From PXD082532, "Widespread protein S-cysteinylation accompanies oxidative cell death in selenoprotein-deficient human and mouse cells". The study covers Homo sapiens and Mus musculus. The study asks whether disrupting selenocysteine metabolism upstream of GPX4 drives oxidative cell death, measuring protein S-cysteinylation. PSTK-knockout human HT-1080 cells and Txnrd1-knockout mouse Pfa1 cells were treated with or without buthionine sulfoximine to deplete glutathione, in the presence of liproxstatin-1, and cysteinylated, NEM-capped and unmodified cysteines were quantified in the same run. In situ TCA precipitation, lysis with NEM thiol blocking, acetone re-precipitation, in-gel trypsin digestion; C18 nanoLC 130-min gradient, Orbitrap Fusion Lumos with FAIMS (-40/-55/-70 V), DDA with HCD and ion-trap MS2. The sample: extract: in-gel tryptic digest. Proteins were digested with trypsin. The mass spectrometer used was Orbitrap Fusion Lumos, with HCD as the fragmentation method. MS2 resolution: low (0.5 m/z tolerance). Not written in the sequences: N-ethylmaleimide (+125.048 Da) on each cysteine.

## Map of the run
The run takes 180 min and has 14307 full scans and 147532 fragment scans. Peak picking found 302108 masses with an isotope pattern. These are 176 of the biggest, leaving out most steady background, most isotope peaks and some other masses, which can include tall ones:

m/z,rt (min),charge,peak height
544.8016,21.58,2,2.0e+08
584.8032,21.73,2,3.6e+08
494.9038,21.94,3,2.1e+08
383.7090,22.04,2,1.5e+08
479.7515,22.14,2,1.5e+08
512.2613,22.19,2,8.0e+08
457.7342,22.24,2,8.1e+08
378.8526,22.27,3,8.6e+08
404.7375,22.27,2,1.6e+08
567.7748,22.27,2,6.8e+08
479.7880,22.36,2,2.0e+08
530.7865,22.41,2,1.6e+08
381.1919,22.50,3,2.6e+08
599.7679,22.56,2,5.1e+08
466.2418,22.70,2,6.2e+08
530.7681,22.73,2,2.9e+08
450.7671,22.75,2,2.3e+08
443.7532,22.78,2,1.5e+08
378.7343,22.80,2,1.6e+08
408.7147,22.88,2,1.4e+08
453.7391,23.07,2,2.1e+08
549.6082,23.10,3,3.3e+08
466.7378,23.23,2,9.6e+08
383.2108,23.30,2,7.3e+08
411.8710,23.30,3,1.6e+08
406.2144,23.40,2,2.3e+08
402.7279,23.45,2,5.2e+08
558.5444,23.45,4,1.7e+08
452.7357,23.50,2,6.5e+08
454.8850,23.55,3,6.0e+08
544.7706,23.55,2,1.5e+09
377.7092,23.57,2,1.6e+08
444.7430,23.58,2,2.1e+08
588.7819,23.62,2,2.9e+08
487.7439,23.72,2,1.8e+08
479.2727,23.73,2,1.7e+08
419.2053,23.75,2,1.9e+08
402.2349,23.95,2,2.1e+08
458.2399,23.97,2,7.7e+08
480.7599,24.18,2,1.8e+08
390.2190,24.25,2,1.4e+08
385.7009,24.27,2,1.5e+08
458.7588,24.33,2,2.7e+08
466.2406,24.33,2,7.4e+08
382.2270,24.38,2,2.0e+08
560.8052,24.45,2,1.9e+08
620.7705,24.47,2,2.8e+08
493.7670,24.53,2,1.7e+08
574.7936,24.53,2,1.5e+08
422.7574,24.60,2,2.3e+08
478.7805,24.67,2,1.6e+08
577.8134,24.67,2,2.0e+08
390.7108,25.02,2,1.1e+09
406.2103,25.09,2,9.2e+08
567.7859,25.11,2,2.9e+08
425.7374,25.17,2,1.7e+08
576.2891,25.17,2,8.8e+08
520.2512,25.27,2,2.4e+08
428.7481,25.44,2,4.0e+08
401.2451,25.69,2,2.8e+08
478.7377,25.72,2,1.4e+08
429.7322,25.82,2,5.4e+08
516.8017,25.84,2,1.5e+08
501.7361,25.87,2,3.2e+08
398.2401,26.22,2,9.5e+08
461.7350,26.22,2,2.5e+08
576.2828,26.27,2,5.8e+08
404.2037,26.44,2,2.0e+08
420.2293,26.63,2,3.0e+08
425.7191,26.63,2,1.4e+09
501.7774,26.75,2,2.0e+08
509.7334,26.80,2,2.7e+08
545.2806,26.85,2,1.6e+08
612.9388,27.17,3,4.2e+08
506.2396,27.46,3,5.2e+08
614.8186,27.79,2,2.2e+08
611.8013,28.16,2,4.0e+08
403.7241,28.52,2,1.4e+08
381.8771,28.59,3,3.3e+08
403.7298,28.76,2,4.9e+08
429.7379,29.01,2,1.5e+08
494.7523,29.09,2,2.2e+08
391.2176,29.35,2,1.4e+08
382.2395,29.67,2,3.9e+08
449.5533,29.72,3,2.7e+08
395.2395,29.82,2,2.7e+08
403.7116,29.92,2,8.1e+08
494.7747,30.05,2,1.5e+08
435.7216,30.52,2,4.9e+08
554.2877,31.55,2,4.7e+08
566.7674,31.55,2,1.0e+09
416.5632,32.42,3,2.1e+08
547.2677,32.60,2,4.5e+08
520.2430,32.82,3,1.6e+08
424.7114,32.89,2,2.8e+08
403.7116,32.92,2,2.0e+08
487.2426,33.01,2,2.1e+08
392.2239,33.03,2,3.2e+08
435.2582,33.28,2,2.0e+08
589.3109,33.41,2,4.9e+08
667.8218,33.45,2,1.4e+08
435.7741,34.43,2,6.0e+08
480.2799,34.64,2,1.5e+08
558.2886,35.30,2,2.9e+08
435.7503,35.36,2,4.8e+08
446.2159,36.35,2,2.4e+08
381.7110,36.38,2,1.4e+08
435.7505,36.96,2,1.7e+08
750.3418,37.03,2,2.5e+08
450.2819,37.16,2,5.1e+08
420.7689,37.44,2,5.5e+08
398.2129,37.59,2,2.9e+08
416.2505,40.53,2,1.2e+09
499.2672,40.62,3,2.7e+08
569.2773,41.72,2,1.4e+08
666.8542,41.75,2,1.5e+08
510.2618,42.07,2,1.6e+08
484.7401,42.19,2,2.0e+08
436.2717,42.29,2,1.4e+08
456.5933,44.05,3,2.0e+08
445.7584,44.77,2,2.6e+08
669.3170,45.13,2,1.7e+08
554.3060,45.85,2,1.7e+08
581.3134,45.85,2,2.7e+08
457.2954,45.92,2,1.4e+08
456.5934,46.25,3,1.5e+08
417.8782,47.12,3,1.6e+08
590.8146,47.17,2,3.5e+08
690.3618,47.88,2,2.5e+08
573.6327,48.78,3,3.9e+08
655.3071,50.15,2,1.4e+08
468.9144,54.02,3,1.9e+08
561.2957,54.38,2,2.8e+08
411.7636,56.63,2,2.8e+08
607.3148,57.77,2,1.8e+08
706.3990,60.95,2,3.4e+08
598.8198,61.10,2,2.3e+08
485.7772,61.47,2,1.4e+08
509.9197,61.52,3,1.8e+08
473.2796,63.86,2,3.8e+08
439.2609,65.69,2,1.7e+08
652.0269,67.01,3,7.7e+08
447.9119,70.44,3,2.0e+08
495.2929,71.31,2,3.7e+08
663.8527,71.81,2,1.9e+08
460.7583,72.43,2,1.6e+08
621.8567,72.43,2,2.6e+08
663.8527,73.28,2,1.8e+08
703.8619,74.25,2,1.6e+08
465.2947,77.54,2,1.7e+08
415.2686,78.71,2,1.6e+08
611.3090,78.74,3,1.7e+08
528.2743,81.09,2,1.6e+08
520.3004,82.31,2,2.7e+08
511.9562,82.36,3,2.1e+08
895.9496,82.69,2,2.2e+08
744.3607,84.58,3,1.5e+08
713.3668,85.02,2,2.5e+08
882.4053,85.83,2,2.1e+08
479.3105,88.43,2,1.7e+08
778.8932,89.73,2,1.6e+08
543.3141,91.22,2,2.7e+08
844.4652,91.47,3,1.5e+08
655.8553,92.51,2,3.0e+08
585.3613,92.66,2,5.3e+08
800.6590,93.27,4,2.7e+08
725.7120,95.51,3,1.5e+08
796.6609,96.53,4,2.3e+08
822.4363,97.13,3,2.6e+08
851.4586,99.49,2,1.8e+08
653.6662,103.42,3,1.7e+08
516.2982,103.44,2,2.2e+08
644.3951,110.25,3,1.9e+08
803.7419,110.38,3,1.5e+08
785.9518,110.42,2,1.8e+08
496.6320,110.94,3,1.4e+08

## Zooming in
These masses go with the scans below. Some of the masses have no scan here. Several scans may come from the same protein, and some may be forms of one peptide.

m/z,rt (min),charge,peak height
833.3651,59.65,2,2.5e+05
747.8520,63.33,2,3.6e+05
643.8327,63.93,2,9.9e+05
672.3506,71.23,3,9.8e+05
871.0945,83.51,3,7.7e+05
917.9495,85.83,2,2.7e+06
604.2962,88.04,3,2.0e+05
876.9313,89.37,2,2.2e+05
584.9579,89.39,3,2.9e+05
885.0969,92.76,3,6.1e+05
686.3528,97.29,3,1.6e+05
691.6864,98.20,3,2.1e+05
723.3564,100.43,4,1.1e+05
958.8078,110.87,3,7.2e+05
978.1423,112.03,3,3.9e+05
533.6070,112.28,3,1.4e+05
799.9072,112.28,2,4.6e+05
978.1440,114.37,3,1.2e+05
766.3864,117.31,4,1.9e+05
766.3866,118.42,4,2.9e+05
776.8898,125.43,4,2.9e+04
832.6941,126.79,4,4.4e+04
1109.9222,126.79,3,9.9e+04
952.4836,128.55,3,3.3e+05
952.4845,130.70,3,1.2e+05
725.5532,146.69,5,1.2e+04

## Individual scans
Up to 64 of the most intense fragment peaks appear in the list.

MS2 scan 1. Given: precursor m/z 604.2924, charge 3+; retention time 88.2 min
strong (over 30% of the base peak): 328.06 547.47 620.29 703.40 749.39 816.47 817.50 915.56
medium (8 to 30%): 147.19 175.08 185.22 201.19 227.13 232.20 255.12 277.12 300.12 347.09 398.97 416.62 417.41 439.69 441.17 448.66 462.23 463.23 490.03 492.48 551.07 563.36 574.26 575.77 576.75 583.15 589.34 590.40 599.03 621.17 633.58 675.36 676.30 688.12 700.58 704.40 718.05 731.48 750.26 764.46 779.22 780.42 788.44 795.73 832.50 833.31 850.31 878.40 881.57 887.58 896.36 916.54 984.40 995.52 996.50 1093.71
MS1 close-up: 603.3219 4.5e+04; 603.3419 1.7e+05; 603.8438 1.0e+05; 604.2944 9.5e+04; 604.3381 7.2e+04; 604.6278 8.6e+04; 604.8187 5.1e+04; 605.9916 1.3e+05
Ion assignments: 816.47 b6, 703.40 b5, 817.50 b6 13C, 915.56 b7, 749.39 y13^2 or y7, 620.29 y6, 232.20 y2, 704.40 b5 13C, 590.40 b4, 175.08 y1, 896.36 y8, 621.17 y6 13C, 563.36 y5, 448.66 y8^2, 995.52 y9, 462.23 y4, 916.54 b7 13C, 347.09 y3, 675.36 b11^2 or a5, 996.50 y9 13C
Possible peptides:
1. (+42.01)-RDYLLLVM(+15.99)EGTDDGR	25%
2. none of these	75%
Protein: Adipocyte plasma membrane-associated protein (APMAP, Q9HDC9, Homo sapiens), if the peptide is right

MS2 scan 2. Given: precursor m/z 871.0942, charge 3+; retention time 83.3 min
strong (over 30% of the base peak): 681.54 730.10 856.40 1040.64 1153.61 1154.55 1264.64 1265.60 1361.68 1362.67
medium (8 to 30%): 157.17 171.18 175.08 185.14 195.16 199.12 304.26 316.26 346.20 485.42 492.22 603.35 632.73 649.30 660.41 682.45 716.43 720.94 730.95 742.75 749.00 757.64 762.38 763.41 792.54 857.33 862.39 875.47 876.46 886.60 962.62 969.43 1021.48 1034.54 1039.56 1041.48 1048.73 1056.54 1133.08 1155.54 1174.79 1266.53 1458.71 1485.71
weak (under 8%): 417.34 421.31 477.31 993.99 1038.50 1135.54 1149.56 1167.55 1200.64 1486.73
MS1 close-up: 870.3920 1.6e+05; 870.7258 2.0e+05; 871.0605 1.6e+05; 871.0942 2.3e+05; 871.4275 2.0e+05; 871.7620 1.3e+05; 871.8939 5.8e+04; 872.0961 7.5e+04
Ion assignments: 730.10 y12^2, 681.54 y11^2, 1153.61 b11, 1264.64 y10, 1361.68 y11, 1265.60 y10 13C, 1362.67 y11 13C, 1039.56 b10, 762.38 y6, 875.47 y7, 649.30 y5, 660.41 b7, 1458.71 y12, 1021.48 y8-17 or b10-18, 175.08 y1, 720.94 y18^3 or y12-18^2, 304.26 y2, 185.14 b2, 763.41 y6 13C, 157.17 a2 or y1-18, 1038.50 y8, 1135.54 b11-18, 1149.56 y9-18, 1167.55 y9
Possible peptides:
1. LALPGHAESYNPPPEYLLSEEER	99%
Protein: Ribosome biogenesis protein BOP1 (BOP1, Q14137, Homo sapiens)

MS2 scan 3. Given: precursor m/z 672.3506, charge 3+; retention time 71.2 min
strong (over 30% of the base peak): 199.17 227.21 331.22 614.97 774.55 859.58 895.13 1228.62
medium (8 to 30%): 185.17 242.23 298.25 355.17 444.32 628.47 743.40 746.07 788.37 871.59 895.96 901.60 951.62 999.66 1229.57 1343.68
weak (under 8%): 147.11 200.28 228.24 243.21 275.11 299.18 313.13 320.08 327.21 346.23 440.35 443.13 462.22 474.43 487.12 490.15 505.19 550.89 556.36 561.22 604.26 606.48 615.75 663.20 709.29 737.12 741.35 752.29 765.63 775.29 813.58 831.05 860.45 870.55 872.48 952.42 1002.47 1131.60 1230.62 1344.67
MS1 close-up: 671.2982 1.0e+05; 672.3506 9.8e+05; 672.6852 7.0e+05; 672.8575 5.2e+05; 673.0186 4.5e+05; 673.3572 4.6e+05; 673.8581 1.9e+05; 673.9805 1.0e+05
Ion assignments: 614.97 y10^2, 895.13 y16^2, 774.55 y13^2, 199.17 a2, 1228.62 y10, 859.58 y15^2, 227.21 b2, 1229.57 y10 13C, 746.07 y12^2, 951.62 y17^2, 355.17 b4, 1343.68 y11, 871.59 y7, 298.25 b3, 743.40 y6, 147.11 y1, 1002.47 y8, 275.11 y2, 831.05 y14^2, 872.48 y7 13C, 1131.60 y9, 440.35 a5, 1344.67 y11 13C
Possible peptides:
1. ILAGLGFDPEMQNRPTQK	99%
Protein: ATP-binding cassette sub-family F member 1 (ABCF1, Q8NE71, Homo sapiens)

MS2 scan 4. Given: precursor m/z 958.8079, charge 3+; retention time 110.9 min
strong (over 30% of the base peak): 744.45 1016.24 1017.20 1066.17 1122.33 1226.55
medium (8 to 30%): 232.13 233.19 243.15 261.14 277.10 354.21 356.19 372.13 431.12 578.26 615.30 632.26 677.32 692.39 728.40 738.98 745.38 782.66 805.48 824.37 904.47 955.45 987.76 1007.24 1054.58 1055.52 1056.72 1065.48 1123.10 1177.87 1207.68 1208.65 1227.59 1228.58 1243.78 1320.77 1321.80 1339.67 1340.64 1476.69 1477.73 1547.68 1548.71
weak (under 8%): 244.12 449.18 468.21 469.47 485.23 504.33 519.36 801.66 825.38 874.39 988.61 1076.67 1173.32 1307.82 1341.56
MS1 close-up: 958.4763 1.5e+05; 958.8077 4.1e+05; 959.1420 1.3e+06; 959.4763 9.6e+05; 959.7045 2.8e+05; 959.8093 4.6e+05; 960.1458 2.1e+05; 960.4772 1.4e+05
Ion assignments: 1016.24 y20^2, 1226.55 y12, 1122.33 y22^2, 987.76 y19^2, 233.19 a2, 1065.48 y21^2, 232.13 y2, 1227.59 y12 13C, 1339.67 y13, 1476.69 y14, 261.14 b2, 1054.58 y10, 1340.64 y13 13C, 1547.68 y15, 955.45 y9, 632.26 b5, 1548.71 y15 13C, 243.15 b2-18, 1477.73 y14 13C, 615.30 b5-17, 372.13 b3-18, 677.32 y7, 738.98 y14^2, 824.37 y8, 1055.52 y10 13C, 728.40 b6-17, 504.33 b4, 874.39 y17^2, 1307.82 y25^2, 519.36 y5
Possible peptides:
1. LFENQLVGPESIAHIGDVMFTGTADGR	99%
Protein: Adipocyte plasma membrane-associated protein (APMAP, Q9HDC9, Homo sapiens)

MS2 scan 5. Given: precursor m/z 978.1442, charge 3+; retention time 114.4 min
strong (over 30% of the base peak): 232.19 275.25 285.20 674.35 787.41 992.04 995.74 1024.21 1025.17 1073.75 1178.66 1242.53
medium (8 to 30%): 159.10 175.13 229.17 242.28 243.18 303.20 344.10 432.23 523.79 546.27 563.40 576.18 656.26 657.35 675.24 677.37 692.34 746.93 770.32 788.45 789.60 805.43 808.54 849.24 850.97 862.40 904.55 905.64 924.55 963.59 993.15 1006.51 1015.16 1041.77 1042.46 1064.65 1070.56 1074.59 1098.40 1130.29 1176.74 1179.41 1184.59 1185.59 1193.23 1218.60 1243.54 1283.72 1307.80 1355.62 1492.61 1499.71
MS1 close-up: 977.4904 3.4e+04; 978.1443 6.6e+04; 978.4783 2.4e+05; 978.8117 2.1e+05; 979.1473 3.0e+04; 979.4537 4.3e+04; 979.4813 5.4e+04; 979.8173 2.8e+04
Ion assignments: 1024.21 y20^2, 1073.75 y21^2, 674.35 b5, 787.41 b6, 995.74 y19^2, 1242.53 y12, 232.19 y2, 275.25 a2, 285.20 b2-18, 303.20 b2, 1243.54 y12 13C, 1355.62 y13, 1130.29 y22^2, 1185.59 y11, 657.35 b5-17, 175.13 y1, 770.32 b6-17, 675.24 b5 13C, 546.27 b4, 677.37 y7, 432.23 b3, 1070.56 y10, 576.18 y6, 656.26 b5-18, 1015.16 y20-18^2, 788.45 b6 13C, 1064.65 y21-18^2, 746.93 y14^2, 1492.61 y14
Possible peptides:
1. (+42.01)-LFENQLVGPESIAHIGDVM(+15.99)FTGTADGR	80%
2. none of these	20%
Protein: Adipocyte plasma membrane-associated protein (APMAP, Q9HDC9, Homo sapiens), if the peptide is right

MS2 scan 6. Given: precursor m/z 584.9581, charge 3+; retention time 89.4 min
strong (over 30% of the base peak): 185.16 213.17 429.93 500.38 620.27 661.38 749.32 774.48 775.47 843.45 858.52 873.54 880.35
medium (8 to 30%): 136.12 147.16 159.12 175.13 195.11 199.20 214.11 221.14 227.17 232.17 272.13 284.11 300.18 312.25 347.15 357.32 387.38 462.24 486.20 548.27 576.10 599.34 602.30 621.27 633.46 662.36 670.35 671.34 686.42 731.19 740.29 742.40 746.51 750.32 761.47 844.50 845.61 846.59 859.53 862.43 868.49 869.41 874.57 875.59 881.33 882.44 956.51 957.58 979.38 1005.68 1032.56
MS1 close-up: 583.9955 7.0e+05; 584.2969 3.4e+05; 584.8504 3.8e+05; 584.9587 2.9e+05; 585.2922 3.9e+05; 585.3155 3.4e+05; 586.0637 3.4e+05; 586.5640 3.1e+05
Ion assignments: 774.48 b6, 620.27 y6, 661.38 b5, 873.54 b7, 880.35 y8, 749.32 y7, 775.47 b6 13C, 874.57 b7 13C, 232.17 y2, 621.27 y6 13C, 662.36 b5 13C, 548.27 b4, 347.15 y3, 881.33 y8 13C, 746.51 a6, 761.47 b13^2, 750.32 y7 13C, 175.13 y1, 272.13 b2, 462.24 y4, 979.38 y9, 602.30 y6-18, 136.12 immonium Y
Possible peptides:
1. RDYLLLVMEGTDDGR	99%
Protein: Adipocyte plasma membrane-associated protein (APMAP, Q9HDC9, Homo sapiens)

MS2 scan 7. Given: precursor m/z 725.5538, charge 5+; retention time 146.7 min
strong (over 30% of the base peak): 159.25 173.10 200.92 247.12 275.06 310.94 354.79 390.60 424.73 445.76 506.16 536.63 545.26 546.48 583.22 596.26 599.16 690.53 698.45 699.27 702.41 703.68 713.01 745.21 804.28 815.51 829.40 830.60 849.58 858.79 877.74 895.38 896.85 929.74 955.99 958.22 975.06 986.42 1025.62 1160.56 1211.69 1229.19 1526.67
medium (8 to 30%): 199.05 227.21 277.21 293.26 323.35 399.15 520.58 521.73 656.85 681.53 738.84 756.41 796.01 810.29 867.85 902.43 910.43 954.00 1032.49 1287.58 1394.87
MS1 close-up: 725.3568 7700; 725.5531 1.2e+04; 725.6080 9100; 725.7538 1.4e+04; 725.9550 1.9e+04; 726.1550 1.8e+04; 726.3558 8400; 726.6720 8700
Ion assignments: -
Possible peptides: no peptide assigned

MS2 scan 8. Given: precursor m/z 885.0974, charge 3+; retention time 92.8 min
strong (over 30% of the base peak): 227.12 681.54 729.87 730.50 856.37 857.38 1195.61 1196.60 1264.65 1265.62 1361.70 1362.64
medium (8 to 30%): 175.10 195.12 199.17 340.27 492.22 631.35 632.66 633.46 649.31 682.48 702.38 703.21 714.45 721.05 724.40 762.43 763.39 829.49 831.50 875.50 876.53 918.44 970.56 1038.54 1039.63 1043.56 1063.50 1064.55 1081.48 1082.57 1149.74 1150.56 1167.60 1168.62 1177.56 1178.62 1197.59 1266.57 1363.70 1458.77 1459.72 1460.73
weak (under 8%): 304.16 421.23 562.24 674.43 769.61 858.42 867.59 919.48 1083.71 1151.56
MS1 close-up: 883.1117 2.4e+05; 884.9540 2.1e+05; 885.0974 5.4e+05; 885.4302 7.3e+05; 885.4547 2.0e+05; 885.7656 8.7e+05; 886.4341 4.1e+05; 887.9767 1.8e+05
Against scan 2, this peptide measures about 42.01 Da heavier. Recurring here: scan 2's y7, y8, y9, y10, y11, y11^2, y12 and y12^2. Moved by the same mass: that scan's b2 to 227.12, b7 to 702.38, b10 to 1081.48, b11 to 1195.61.
Ion assignments: 681.54 y11^2, 1361.70 y11, 1264.65 y10, 729.87 y12^2, 1195.61 b11, 1265.62 y10 13C, 1196.60 b11 13C, 1362.64 y11 13C, 227.12 b2, 649.31 y5, 762.43 y6, 199.17 a2, 1038.54 y8, 1458.77 y12, 1459.72 y12 13C, 702.38 b7, 1063.50 b10-18, 1167.60 y9, 875.50 y7, 1177.56 b11-18, 1081.48 b10, 340.27 b3, 918.44 b9, 1178.62 b11-18 13C, 1064.55 b10-18 13C, 1039.63 y8 13C, 721.05 y12-18^2 or y18^3, 831.50 b8, 876.53 y7 13C, 175.10 y1, 631.35 b6, 763.39 y6 13C, 919.48 b9 13C, 562.24 y4, 674.43 a7, 304.16 y2
Possible peptides:
1. (+42.01)-LALPGHAESYNPPPEYLLSEEER	65%
2. none of these	35%
Protein: Ribosome biogenesis protein BOP1 (BOP1, Q14137, Homo sapiens), if the peptide is right

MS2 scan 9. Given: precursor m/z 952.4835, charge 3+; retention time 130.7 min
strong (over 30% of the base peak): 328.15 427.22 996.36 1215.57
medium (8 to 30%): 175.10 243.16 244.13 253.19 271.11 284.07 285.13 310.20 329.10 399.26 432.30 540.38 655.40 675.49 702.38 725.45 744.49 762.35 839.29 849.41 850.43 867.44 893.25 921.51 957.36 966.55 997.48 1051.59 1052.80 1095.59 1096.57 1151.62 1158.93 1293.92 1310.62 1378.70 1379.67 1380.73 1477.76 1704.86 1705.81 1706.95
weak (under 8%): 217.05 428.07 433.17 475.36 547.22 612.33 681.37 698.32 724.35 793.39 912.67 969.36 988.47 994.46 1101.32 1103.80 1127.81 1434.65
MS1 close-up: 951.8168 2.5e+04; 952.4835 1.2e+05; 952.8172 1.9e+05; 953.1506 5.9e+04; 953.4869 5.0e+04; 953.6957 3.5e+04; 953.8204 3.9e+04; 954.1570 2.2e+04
Ion assignments: 328.15 b3, 1215.57 y22^2, 996.36 y10, 427.22 b4, 243.16 a2, 762.35 y8, 849.41 y9, 271.11 b2, 1158.93 y21^2, 1704.86 y16, 432.30 y4, 1477.76 b13, 997.48 y10 13C, 921.51 y17^2 or b16-18^2, 1095.59 y11, 1378.70 y13, 1705.81 y16 13C, 1379.67 y13 13C, 399.26 a4, 175.10 y1, 655.40 b6, 675.49 b12^2 or y7, 540.38 b5, 253.19 b2-18, 1151.62 b10, 1096.57 y11 13C, 850.43 y9 13C, 1051.59 y19^2, 867.44 b8, 547.22 y5, 912.67 y17-18^2, 428.07 b4 13C, 433.17 y4 13C, 1101.32 y20^2
Possible peptides:
1. (+42.01)-DLGVLDVIFHPTQPWVFSSGADGTVR	80%
2. none of these	20%
Protein: Ribosome biogenesis protein BOP1 (BOP1, Q14137, Homo sapiens), if the peptide is right

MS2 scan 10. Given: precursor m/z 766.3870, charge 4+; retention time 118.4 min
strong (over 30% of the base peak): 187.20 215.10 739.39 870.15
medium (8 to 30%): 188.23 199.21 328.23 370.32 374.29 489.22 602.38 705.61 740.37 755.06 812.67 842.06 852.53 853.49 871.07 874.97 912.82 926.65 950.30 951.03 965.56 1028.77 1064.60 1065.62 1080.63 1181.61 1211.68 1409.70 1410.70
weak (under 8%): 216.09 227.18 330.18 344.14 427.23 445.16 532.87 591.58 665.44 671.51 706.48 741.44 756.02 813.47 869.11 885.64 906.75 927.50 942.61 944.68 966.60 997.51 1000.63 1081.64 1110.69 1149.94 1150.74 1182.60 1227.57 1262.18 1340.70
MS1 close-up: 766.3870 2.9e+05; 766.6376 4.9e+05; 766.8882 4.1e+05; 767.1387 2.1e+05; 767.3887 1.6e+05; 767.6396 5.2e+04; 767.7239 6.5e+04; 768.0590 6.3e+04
Ion assignments: 187.20 a2, 215.10 b2, 739.39 y6, 870.15 y14^2, 950.30 y24^3, 705.61 y11^2, 912.82 y23^3, 852.53 y7, 812.67 y13^2, 874.97 y22^3, 370.32 y6^2, 755.06 y12^2, 602.38 y5, 842.06 y21^3, 328.23 b3, 740.37 y6 13C, 1064.60 b10, 926.65 y15^2, 1409.70 y11, 374.29 y3, 489.22 y4, 853.49 y7 13C, 1181.61 y10, 1028.77 y17^2, 1211.68 b11, 1080.63 y9, 1410.70 y11 13C, 965.56 y8, 1065.62 b10 13C, 1081.64 y9 13C, 1262.18 y21^2, 1182.60 y10 13C, 532.87 b10^2, 1149.94 y19^2, 966.60 y8 13C
Possible peptides:
1. TLLIVSHDQGFLDDVCTDIIHLDAQR	99%
Protein: ATP-binding cassette sub-family F member 1 (ABCF1, Q8NE71, Homo sapiens)

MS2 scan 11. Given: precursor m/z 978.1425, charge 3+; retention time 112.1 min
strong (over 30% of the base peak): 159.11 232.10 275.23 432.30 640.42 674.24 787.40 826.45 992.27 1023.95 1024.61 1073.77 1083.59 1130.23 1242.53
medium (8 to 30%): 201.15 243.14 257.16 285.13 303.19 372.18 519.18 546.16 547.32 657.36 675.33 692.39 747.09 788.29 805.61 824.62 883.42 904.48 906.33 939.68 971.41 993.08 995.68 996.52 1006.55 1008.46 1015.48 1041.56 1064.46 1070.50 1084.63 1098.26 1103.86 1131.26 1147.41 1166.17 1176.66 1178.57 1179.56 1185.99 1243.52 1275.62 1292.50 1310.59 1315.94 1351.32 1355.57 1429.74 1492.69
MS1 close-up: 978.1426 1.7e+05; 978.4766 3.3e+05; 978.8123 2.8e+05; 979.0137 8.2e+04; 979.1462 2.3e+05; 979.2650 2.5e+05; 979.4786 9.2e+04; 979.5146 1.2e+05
Ion assignments: 1073.77 y21^2, 232.10 y2, 1130.23 y22^2, 674.24 b5, 1242.53 y12, 275.23 a2, 787.40 b6, 1023.95 y20^2, 432.30 b3, 303.19 b2, 995.68 y19^2, 657.36 b5-17, 1179.56 b21^2, 285.13 b2-18, 546.16 b4, 1070.50 y10, 747.09 y14^2, 519.18 y5, 1355.57 y13, 971.41 y9, 1315.94 y25^2, 1243.52 y12 13C, 1351.32 b25^2, 1064.46 y21-18^2, 1492.69 y14, 675.33 b5 13C
Possible peptides:
1. (+42.01)-LFENQLVGPESIAHIGDVM(+15.99)FTGTADGR	85%
2. none of these	15%
Protein: Adipocyte plasma membrane-associated protein (APMAP, Q9HDC9, Homo sapiens)

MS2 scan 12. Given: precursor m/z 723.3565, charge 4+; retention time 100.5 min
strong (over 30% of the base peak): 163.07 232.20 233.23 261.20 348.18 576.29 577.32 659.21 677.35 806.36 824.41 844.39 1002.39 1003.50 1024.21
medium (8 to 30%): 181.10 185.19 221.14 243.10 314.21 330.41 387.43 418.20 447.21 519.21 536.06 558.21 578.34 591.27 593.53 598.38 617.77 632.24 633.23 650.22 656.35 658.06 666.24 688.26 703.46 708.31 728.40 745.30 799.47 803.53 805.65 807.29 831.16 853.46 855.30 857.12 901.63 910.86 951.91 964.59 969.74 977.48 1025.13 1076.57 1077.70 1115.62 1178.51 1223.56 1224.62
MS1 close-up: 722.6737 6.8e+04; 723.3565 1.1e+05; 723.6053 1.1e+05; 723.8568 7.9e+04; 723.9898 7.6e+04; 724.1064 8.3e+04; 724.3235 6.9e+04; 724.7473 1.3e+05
Compared with scan 4, this peptide measures about 16.00 Da heavier. The peaks in common include that scan's b2, b5, y2, y5, y7 and y8. Moved by the same mass, divided by the ion's charge: that scan's y20^2 to 1024.21.
Ion assignments: 576.29 y6, 677.35 y7, 824.41 y8, 233.23 a2, 1024.21 y20^2, 577.32 y6 13C, 844.39 b7, 232.20 y2, 261.20 b2, 806.36 y8-18, 519.21 y5, 728.40 b6-17, 853.46 b16^2, 910.86 b17^2, 745.30 b6, 243.10 b2-18, 632.24 b5, 418.20 y4, 901.63 b8
Possible peptides:
1. LFENQLVGPESIAHIGDVM(+15.99)FTGTADGR	99%
Protein: Adipocyte plasma membrane-associated protein (APMAP, Q9HDC9, Homo sapiens)

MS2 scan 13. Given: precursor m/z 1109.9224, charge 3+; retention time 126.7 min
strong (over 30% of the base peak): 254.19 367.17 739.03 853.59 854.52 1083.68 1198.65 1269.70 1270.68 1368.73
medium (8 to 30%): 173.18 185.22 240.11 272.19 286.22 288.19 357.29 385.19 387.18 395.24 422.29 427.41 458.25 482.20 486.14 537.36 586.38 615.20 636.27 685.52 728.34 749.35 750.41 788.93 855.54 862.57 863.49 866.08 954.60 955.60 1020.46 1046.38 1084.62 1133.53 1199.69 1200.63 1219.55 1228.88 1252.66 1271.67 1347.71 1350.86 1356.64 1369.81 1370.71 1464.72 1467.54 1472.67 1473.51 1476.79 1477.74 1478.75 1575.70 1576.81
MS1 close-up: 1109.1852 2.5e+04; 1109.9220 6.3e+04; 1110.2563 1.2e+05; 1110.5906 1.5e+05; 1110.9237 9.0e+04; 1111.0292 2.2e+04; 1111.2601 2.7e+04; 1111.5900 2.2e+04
Ion assignments: 853.59 y8, 1269.70 y12, 854.52 y8 13C, 1198.65 y11, 254.19 b3-18, 1083.68 y10, 1270.68 y12 13C, 1368.73 y13, 367.17 b4-18, 954.60 y9, 272.19 b3, 1199.69 y11 13C, 185.22 b2, 1369.81 y13 13C, 955.60 y9 13C, 1084.62 y10 13C, 357.29 a4, 1472.67 y26^2, 387.18 y3, 685.52 y6, 458.25 y4, 586.38 y5, 288.19 y2, 482.20 b5, 385.19 b4, 1350.86 y13-18, 1252.66 y12-17 or y22-18^2, 1020.46 b10, 427.41 y8^2
Possible peptides:
1. ALSIPPNIDVLLCEQEVVADETPAVQAVLR	99%
Protein: ATP-binding cassette sub-family F member 1 (ABCF1, Q8NE71, Homo sapiens)

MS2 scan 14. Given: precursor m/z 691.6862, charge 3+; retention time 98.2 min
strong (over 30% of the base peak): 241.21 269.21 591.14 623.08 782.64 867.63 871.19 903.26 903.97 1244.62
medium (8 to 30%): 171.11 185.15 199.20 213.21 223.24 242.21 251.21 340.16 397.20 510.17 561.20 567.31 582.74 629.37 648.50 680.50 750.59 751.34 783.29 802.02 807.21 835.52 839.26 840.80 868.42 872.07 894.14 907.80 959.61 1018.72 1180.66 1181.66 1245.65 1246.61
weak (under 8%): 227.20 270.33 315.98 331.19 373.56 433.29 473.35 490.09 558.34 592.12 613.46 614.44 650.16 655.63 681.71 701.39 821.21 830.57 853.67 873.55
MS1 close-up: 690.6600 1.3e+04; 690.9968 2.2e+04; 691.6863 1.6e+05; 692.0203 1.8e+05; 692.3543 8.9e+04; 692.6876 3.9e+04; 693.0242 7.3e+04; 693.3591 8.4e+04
Ion assignments: 623.08 y10^2, 241.21 a2, 903.26 y16^2, 782.64 y13^2, 871.19 y7, 269.21 b2, 1244.62 y10, 867.63 y15^2, 397.20 b4, 1245.65 y10 13C, 959.61 y17^2, 680.50 y11^2, 872.07 y7 13C, 839.26 y14^2, 894.14 y16-18^2, 251.21 b2-18, 199.20 b4^2, 340.16 b3, 510.17 b5 or y8^2, 1018.72 y8, 567.31 b6, 629.37 y5, 473.35 y4
Possible peptides:
1. (+42.01)-ILAGLGFDPEM(+15.99)QNRPTQK	85%
2. none of these	15%
Protein: ATP-binding cassette sub-family F member 1 (ABCF1, Q8NE71, Homo sapiens)

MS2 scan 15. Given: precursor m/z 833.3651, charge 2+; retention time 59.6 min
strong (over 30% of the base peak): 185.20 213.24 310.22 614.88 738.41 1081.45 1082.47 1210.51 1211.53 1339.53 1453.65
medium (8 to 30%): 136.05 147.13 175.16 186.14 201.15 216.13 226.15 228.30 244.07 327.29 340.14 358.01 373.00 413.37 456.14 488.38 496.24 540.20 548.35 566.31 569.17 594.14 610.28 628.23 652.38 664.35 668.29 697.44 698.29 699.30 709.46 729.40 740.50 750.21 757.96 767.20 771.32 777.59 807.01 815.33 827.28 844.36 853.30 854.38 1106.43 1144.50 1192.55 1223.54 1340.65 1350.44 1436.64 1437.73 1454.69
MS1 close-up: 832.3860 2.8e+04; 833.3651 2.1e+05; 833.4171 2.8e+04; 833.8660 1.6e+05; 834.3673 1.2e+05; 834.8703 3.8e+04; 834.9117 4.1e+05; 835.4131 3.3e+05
Ion assignments: 185.20 a2, 1210.51 y8, 1453.65 y10, 213.24 b2, 1081.45 y7, 1211.53 y8 13C, 738.41 y5, 1082.47 y7 13C, 310.22 y2, 1339.53 y9, 496.24 y3, 1454.69 y10 13C, 610.28 y4, 853.30 y6, 327.29 b3, 1340.65 y9 13C, 136.05 immonium Y, 147.13 y1, 456.14 b4
Possible peptides:
1. VLNEECDQNWYK	99%
Protein: Growth factor receptor-bound protein 2 (GRB2, P62993, Homo sapiens)

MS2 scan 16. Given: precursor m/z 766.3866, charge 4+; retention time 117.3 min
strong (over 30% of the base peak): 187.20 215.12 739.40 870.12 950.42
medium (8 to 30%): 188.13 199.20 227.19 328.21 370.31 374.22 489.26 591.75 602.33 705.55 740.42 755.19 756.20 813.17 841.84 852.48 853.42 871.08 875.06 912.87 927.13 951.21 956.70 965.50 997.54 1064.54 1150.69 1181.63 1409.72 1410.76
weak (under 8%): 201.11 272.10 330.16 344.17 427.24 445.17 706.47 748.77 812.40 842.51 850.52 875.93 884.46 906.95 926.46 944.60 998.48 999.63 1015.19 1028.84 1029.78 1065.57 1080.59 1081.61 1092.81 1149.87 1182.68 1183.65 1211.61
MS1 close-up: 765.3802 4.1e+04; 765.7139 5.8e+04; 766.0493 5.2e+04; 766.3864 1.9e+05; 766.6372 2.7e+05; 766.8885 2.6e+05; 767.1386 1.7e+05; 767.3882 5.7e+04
The same precursor as scan 10. Recurring here: that scan's y11^2, y12^2, y13^2, y14^2, y15^2, y21^3, y22^3 and y24^3.
Ion assignments: 187.20 a2, 215.12 b2, 739.40 y6, 870.12 y14^2, 950.42 y24^3, 852.48 y7, 705.55 y11^2, 755.19 y12^2, 875.06 y22^3, 328.21 b3, 602.33 y5, 740.42 y6 13C, 374.22 y3, 370.31 y6^2, 1064.54 b10, 489.26 y4, 965.50 y8, 853.42 y7 13C, 841.84 y21^3, 1409.72 y11, 1410.76 y11 13C, 1181.63 y10, 1182.68 y10 13C, 1211.61 b11, 926.46 y15^2, 812.40 y13^2, 1080.59 y9, 1065.57 b10 13C, 1092.81 y18^2, 1081.61 y9 13C
Possible peptides:
1. TLLIVSHDQGFLDDVCTDIIHLDAQR	99%
Protein: ATP-binding cassette sub-family F member 1 (ABCF1, Q8NE71, Homo sapiens)

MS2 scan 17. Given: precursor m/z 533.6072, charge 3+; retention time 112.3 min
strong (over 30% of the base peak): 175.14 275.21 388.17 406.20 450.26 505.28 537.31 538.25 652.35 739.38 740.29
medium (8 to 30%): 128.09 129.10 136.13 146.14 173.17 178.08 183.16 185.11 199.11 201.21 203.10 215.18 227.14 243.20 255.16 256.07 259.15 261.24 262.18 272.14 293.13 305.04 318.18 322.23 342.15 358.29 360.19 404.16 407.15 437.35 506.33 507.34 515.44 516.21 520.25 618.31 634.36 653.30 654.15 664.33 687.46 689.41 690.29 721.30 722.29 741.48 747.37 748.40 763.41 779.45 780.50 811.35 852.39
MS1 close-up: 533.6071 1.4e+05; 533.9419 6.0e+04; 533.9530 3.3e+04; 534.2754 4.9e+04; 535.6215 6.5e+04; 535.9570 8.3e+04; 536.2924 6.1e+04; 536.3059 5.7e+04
Ion assignments: 537.31 y5, 739.38 y7, 406.20 b3, 388.17 b3-18, 652.35 y6, 505.28 b4, 275.21 b2-18, 175.14 y1, 450.26 y4, 538.25 y5 13C, 740.29 y7 13C, 322.23 y2, 618.31 b5, 506.33 b4 13C, 747.37 b6, 852.39 y8, 293.13 b2, 136.13 immonium Y, 178.08 a1, 634.36 y6-18, 407.15 b3 13C, 653.30 y6 13C, 520.25 y5-17
Possible peptides:
1. (+42.01)-YSLVLELSDSGAFR	90%
Protein: Adipocyte plasma membrane-associated protein (APMAP, Q9HDC9, Homo sapiens)

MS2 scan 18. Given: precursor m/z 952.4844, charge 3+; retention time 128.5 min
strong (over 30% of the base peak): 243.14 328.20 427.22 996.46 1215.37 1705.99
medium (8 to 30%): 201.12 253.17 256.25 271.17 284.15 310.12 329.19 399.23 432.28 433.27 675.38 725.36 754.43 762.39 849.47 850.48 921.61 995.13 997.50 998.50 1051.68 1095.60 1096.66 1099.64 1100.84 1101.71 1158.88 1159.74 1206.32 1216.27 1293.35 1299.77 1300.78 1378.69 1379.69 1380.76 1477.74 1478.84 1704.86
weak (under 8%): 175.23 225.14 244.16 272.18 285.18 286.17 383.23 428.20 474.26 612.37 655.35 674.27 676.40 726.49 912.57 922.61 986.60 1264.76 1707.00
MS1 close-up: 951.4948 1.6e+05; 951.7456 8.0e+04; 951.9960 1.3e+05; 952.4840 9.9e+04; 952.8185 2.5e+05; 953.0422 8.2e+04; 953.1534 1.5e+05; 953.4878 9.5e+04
Ion assignments: 328.20 b3, 996.46 y10, 1215.37 y22^2, 243.14 a2, 427.22 b4, 1705.99 y16 13C, 849.47 y9, 1378.69 y13, 997.50 y10 13C, 432.28 y4, 271.17 b2, 1095.60 y11, 1704.86 y16, 1158.88 y21^2, 762.39 y8, 310.12 b3-18, 675.38 y7, 1051.68 y19^2, 1379.69 y13 13C, 1477.74 b13, 995.13 y18^2 or b17-18^2, 850.48 y9 13C, 1293.35 y24^2, 1478.84 b13 13C, 399.23 a4, 754.43 b7, 256.25 y2-18, 1096.66 y11 13C, 253.17 b2-18, 921.61 y17^2 or b16-18^2, 433.27 y4 13C, 1206.32 y22-18^2, 175.23 y1, 655.35 b6, 912.57 y17-18^2, 428.20 b4 13C, 676.40 y7 13C
Possible peptides:
1. (+42.01)-DLGVLDVIFHPTQPWVFSSGADGTVR	65%
2. none of these	35%
Protein: Ribosome biogenesis protein BOP1 (BOP1, Q14137, Homo sapiens), if the peptide is right

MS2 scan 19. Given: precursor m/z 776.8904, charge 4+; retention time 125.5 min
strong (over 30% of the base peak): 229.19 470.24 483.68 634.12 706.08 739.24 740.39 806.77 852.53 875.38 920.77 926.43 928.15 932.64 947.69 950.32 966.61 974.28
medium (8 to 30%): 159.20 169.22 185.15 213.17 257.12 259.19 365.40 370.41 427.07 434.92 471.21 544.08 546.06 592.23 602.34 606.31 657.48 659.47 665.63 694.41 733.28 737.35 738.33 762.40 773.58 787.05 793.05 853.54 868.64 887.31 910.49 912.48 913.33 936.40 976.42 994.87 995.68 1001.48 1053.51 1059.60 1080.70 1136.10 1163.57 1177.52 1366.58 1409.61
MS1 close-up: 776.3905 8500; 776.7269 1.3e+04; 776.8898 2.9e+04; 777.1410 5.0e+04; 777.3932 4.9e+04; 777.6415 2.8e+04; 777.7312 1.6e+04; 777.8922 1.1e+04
Ion assignments: 229.19 a2, 739.24 y6, 950.32 y24^3, 483.68 y8^2 or b4, 926.43 y15^2, 852.53 y7, 740.39 y6 13C, 257.12 b2, 1366.58 b23^2 or b12, 427.07 y7^2, 602.34 y5, 1409.61 y11, 1080.70 y9, 370.41 b3 or y6^2
Possible peptides:
1. (+42.01)-TLLIVSHDQGFLDDVCTDIIHLDAQR	40%
2. none of these	60%
Protein: ATP-binding cassette sub-family F member 1 (ABCF1, Q8NE71, Homo sapiens), if the peptide is right

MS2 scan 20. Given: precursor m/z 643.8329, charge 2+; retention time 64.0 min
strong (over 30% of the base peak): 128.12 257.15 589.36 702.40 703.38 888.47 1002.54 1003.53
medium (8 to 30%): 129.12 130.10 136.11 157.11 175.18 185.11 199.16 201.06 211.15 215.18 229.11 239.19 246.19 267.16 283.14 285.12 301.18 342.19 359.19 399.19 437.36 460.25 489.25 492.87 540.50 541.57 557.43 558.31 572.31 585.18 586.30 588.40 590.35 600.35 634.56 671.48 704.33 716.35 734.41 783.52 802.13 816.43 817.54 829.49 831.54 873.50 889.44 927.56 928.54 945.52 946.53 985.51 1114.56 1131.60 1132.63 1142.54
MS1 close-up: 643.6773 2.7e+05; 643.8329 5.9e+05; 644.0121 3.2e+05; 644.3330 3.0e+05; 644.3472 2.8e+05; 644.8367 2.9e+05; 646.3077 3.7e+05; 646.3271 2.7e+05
Ion assignments: 1002.54 y9, 128.12 a1, 1003.53 y9 13C, 702.40 y6, 589.36 y5, 257.15 a2, 888.47 y8, 703.38 y6 13C, 285.12 b2, 1131.60 y10, 460.25 y4, 267.16 b2-18, 985.51 y9-17, 889.44 y8 13C, 1114.56 y10-17, 229.11 y2-17, 831.54 y7, 1132.63 y10 13C, 175.18 y1, 246.19 y2, 157.11 y1-18, 585.18 b5, 590.35 y5 13C, 359.19 y3, 572.31 y5-17, 399.19 b3, 342.19 y3-17
Possible peptides:
1. (+42.01)-LENGEIETIAR	85%
2. none of these	15%
Protein: Adipocyte plasma membrane-associated protein (APMAP, Q9HDC9, Homo sapiens)

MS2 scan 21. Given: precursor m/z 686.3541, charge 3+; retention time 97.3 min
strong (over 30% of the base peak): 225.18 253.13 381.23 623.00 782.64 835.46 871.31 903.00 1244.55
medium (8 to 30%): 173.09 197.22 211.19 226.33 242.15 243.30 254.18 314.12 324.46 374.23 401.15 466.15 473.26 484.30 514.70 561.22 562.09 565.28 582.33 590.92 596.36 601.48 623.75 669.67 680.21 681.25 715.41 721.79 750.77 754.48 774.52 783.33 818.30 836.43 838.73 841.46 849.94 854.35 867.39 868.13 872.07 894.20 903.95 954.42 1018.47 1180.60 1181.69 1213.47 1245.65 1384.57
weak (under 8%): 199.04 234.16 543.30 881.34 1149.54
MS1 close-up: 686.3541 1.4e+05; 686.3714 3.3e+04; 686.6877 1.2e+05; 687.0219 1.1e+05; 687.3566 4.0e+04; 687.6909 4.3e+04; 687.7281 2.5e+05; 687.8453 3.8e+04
Against scan 14, the neutral mass is about 16.00 Da lighter. Shared peaks include that scan's y4, y7, y8, y10, y10^2, y13^2, y15^2 and y16^2. Moved by the same mass: scan 14's b2 to 253.13, b4 to 381.23.
Ion assignments: 225.18 a2, 903.00 y16^2, 623.00 y10^2, 253.13 b2, 871.31 y7, 782.64 y13^2, 1244.55 y10, 381.23 b4, 838.73 y14^2, 1245.65 y10 13C, 473.26 y4, 841.46 b15^2, 867.39 y15^2, 854.35 y7-17, 1018.47 y8
Possible peptides:
1. (+26.02)-ILAGLGFDPEM(+15.99)QNRPTQK	85%
2. none of these	15%
Protein: ATP-binding cassette sub-family F member 1 (ABCF1, Q8NE71, Homo sapiens)

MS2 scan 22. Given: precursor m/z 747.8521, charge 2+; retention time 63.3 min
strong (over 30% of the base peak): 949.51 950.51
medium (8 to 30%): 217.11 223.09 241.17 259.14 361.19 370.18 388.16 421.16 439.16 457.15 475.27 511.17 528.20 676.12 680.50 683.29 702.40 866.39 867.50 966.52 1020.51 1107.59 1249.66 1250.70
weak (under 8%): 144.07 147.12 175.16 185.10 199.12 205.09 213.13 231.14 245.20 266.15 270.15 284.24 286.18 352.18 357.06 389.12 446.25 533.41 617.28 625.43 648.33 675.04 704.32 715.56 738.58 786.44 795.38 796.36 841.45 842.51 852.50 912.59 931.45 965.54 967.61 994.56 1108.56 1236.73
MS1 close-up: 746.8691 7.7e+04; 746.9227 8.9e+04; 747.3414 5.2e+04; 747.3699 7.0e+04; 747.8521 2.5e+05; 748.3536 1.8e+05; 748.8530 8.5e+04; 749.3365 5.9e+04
Ion assignments: 949.51 y9, 950.51 y9 13C, 1020.51 y10, 1107.59 y11, 457.15 b4-18, 241.17 b2-18, 1249.66 b12, 475.27 b4 or y9^2, 388.16 b3, 528.20 b5-18, 259.14 b2, 370.18 b3-18, 1250.70 b12 13C, 680.50 y6, 852.50 y8, 1108.56 y11 13C, 144.07 a1, 147.12 y1, 231.14 a2, 625.43 b6-18, 795.38 y7, 446.25 y4, 931.45 y9-18, 1236.73 y12, 533.41 y5
Possible peptides:
1. (+42.01)-ESESAPGDFSLSVK	80%
2. none of these	20%
Protein: Growth factor receptor-bound protein 2 (GRB2, P62993, Homo sapiens), if the peptide is right

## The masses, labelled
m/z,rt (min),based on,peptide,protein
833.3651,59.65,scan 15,VLNEECDQNWYK,GRB2
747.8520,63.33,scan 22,(+42.01)-ESESAPGDFSLSVK (uncertain),"GRB2, if the peptide is right"
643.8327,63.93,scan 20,(+42.01)-LENGEIETIAR,APMAP
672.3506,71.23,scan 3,ILAGLGFDPEMQNRPTQK,ABCF1
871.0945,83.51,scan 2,LALPGHAESYNPPPEYLLSEEER,BOP1
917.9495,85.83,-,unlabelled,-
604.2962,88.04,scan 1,(+42.01)-RDYLLLVM(+15.99)EGTDDGR (only a guess),"APMAP, if the peptide is right"
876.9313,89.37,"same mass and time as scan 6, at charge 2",RDYLLLVMEGTDDGR,APMAP
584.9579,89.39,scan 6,RDYLLLVMEGTDDGR,APMAP
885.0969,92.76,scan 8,(+42.01)-LALPGHAESYNPPPEYLLSEEER (uncertain),"BOP1, if the peptide is right"
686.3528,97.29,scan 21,(+26.02)-ILAGLGFDPEM(+15.99)QNRPTQK,ABCF1
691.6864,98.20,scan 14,(+42.01)-ILAGLGFDPEM(+15.99)QNRPTQK,ABCF1
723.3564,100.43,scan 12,LFENQLVGPESIAHIGDVM(+15.99)FTGTADGR,APMAP
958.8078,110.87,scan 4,LFENQLVGPESIAHIGDVMFTGTADGR,APMAP
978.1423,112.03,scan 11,(+42.01)-LFENQLVGPESIAHIGDVM(+15.99)FTGTADGR,APMAP
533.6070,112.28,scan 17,(+42.01)-YSLVLELSDSGAFR,APMAP
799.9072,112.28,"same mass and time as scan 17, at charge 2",(+42.01)-YSLVLELSDSGAFR,APMAP
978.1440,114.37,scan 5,(+42.01)-LFENQLVGPESIAHIGDVM(+15.99)FTGTADGR (uncertain),"APMAP, if the peptide is right"
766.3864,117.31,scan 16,TLLIVSHDQGFLDDVCTDIIHLDAQR,ABCF1
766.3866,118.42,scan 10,TLLIVSHDQGFLDDVCTDIIHLDAQR,ABCF1
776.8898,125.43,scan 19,(+42.01)-TLLIVSHDQGFLDDVCTDIIHLDAQR (only a guess),"ABCF1, if the peptide is right"
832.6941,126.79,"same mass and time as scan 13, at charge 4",ALSIPPNIDVLLCEQEVVADETPAVQAVLR,ABCF1
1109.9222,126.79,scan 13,ALSIPPNIDVLLCEQEVVADETPAVQAVLR,ABCF1
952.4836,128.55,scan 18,(+42.01)-DLGVLDVIFHPTQPWVFSSGADGTVR (uncertain),"BOP1, if the peptide is right"
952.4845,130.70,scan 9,(+42.01)-DLGVLDVIFHPTQPWVFSSGADGTVR (uncertain),"BOP1, if the peptide is right"
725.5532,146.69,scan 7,unlabelled,-

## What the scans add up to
- Scans 3, 10, 13, 14, 16 and 21: 3 peptides of ATP-binding cassette sub-family F member 1 (ABCF1, Q8NE71, Homo sapiens). These scans cover residues 353-382, 434-451 and 500-525 of its 845 residues. Scan 19 may belong here too.
- Scans 4, 6, 11, 12, 17 and 20: 4 peptides of Adipocyte plasma membrane-associated protein (APMAP, Q9HDC9, Homo sapiens). These scans cover residues 94-120, 124-134, 224-238 and 361-374 of its 416 residues. Scans 1 and 5 may belong here too.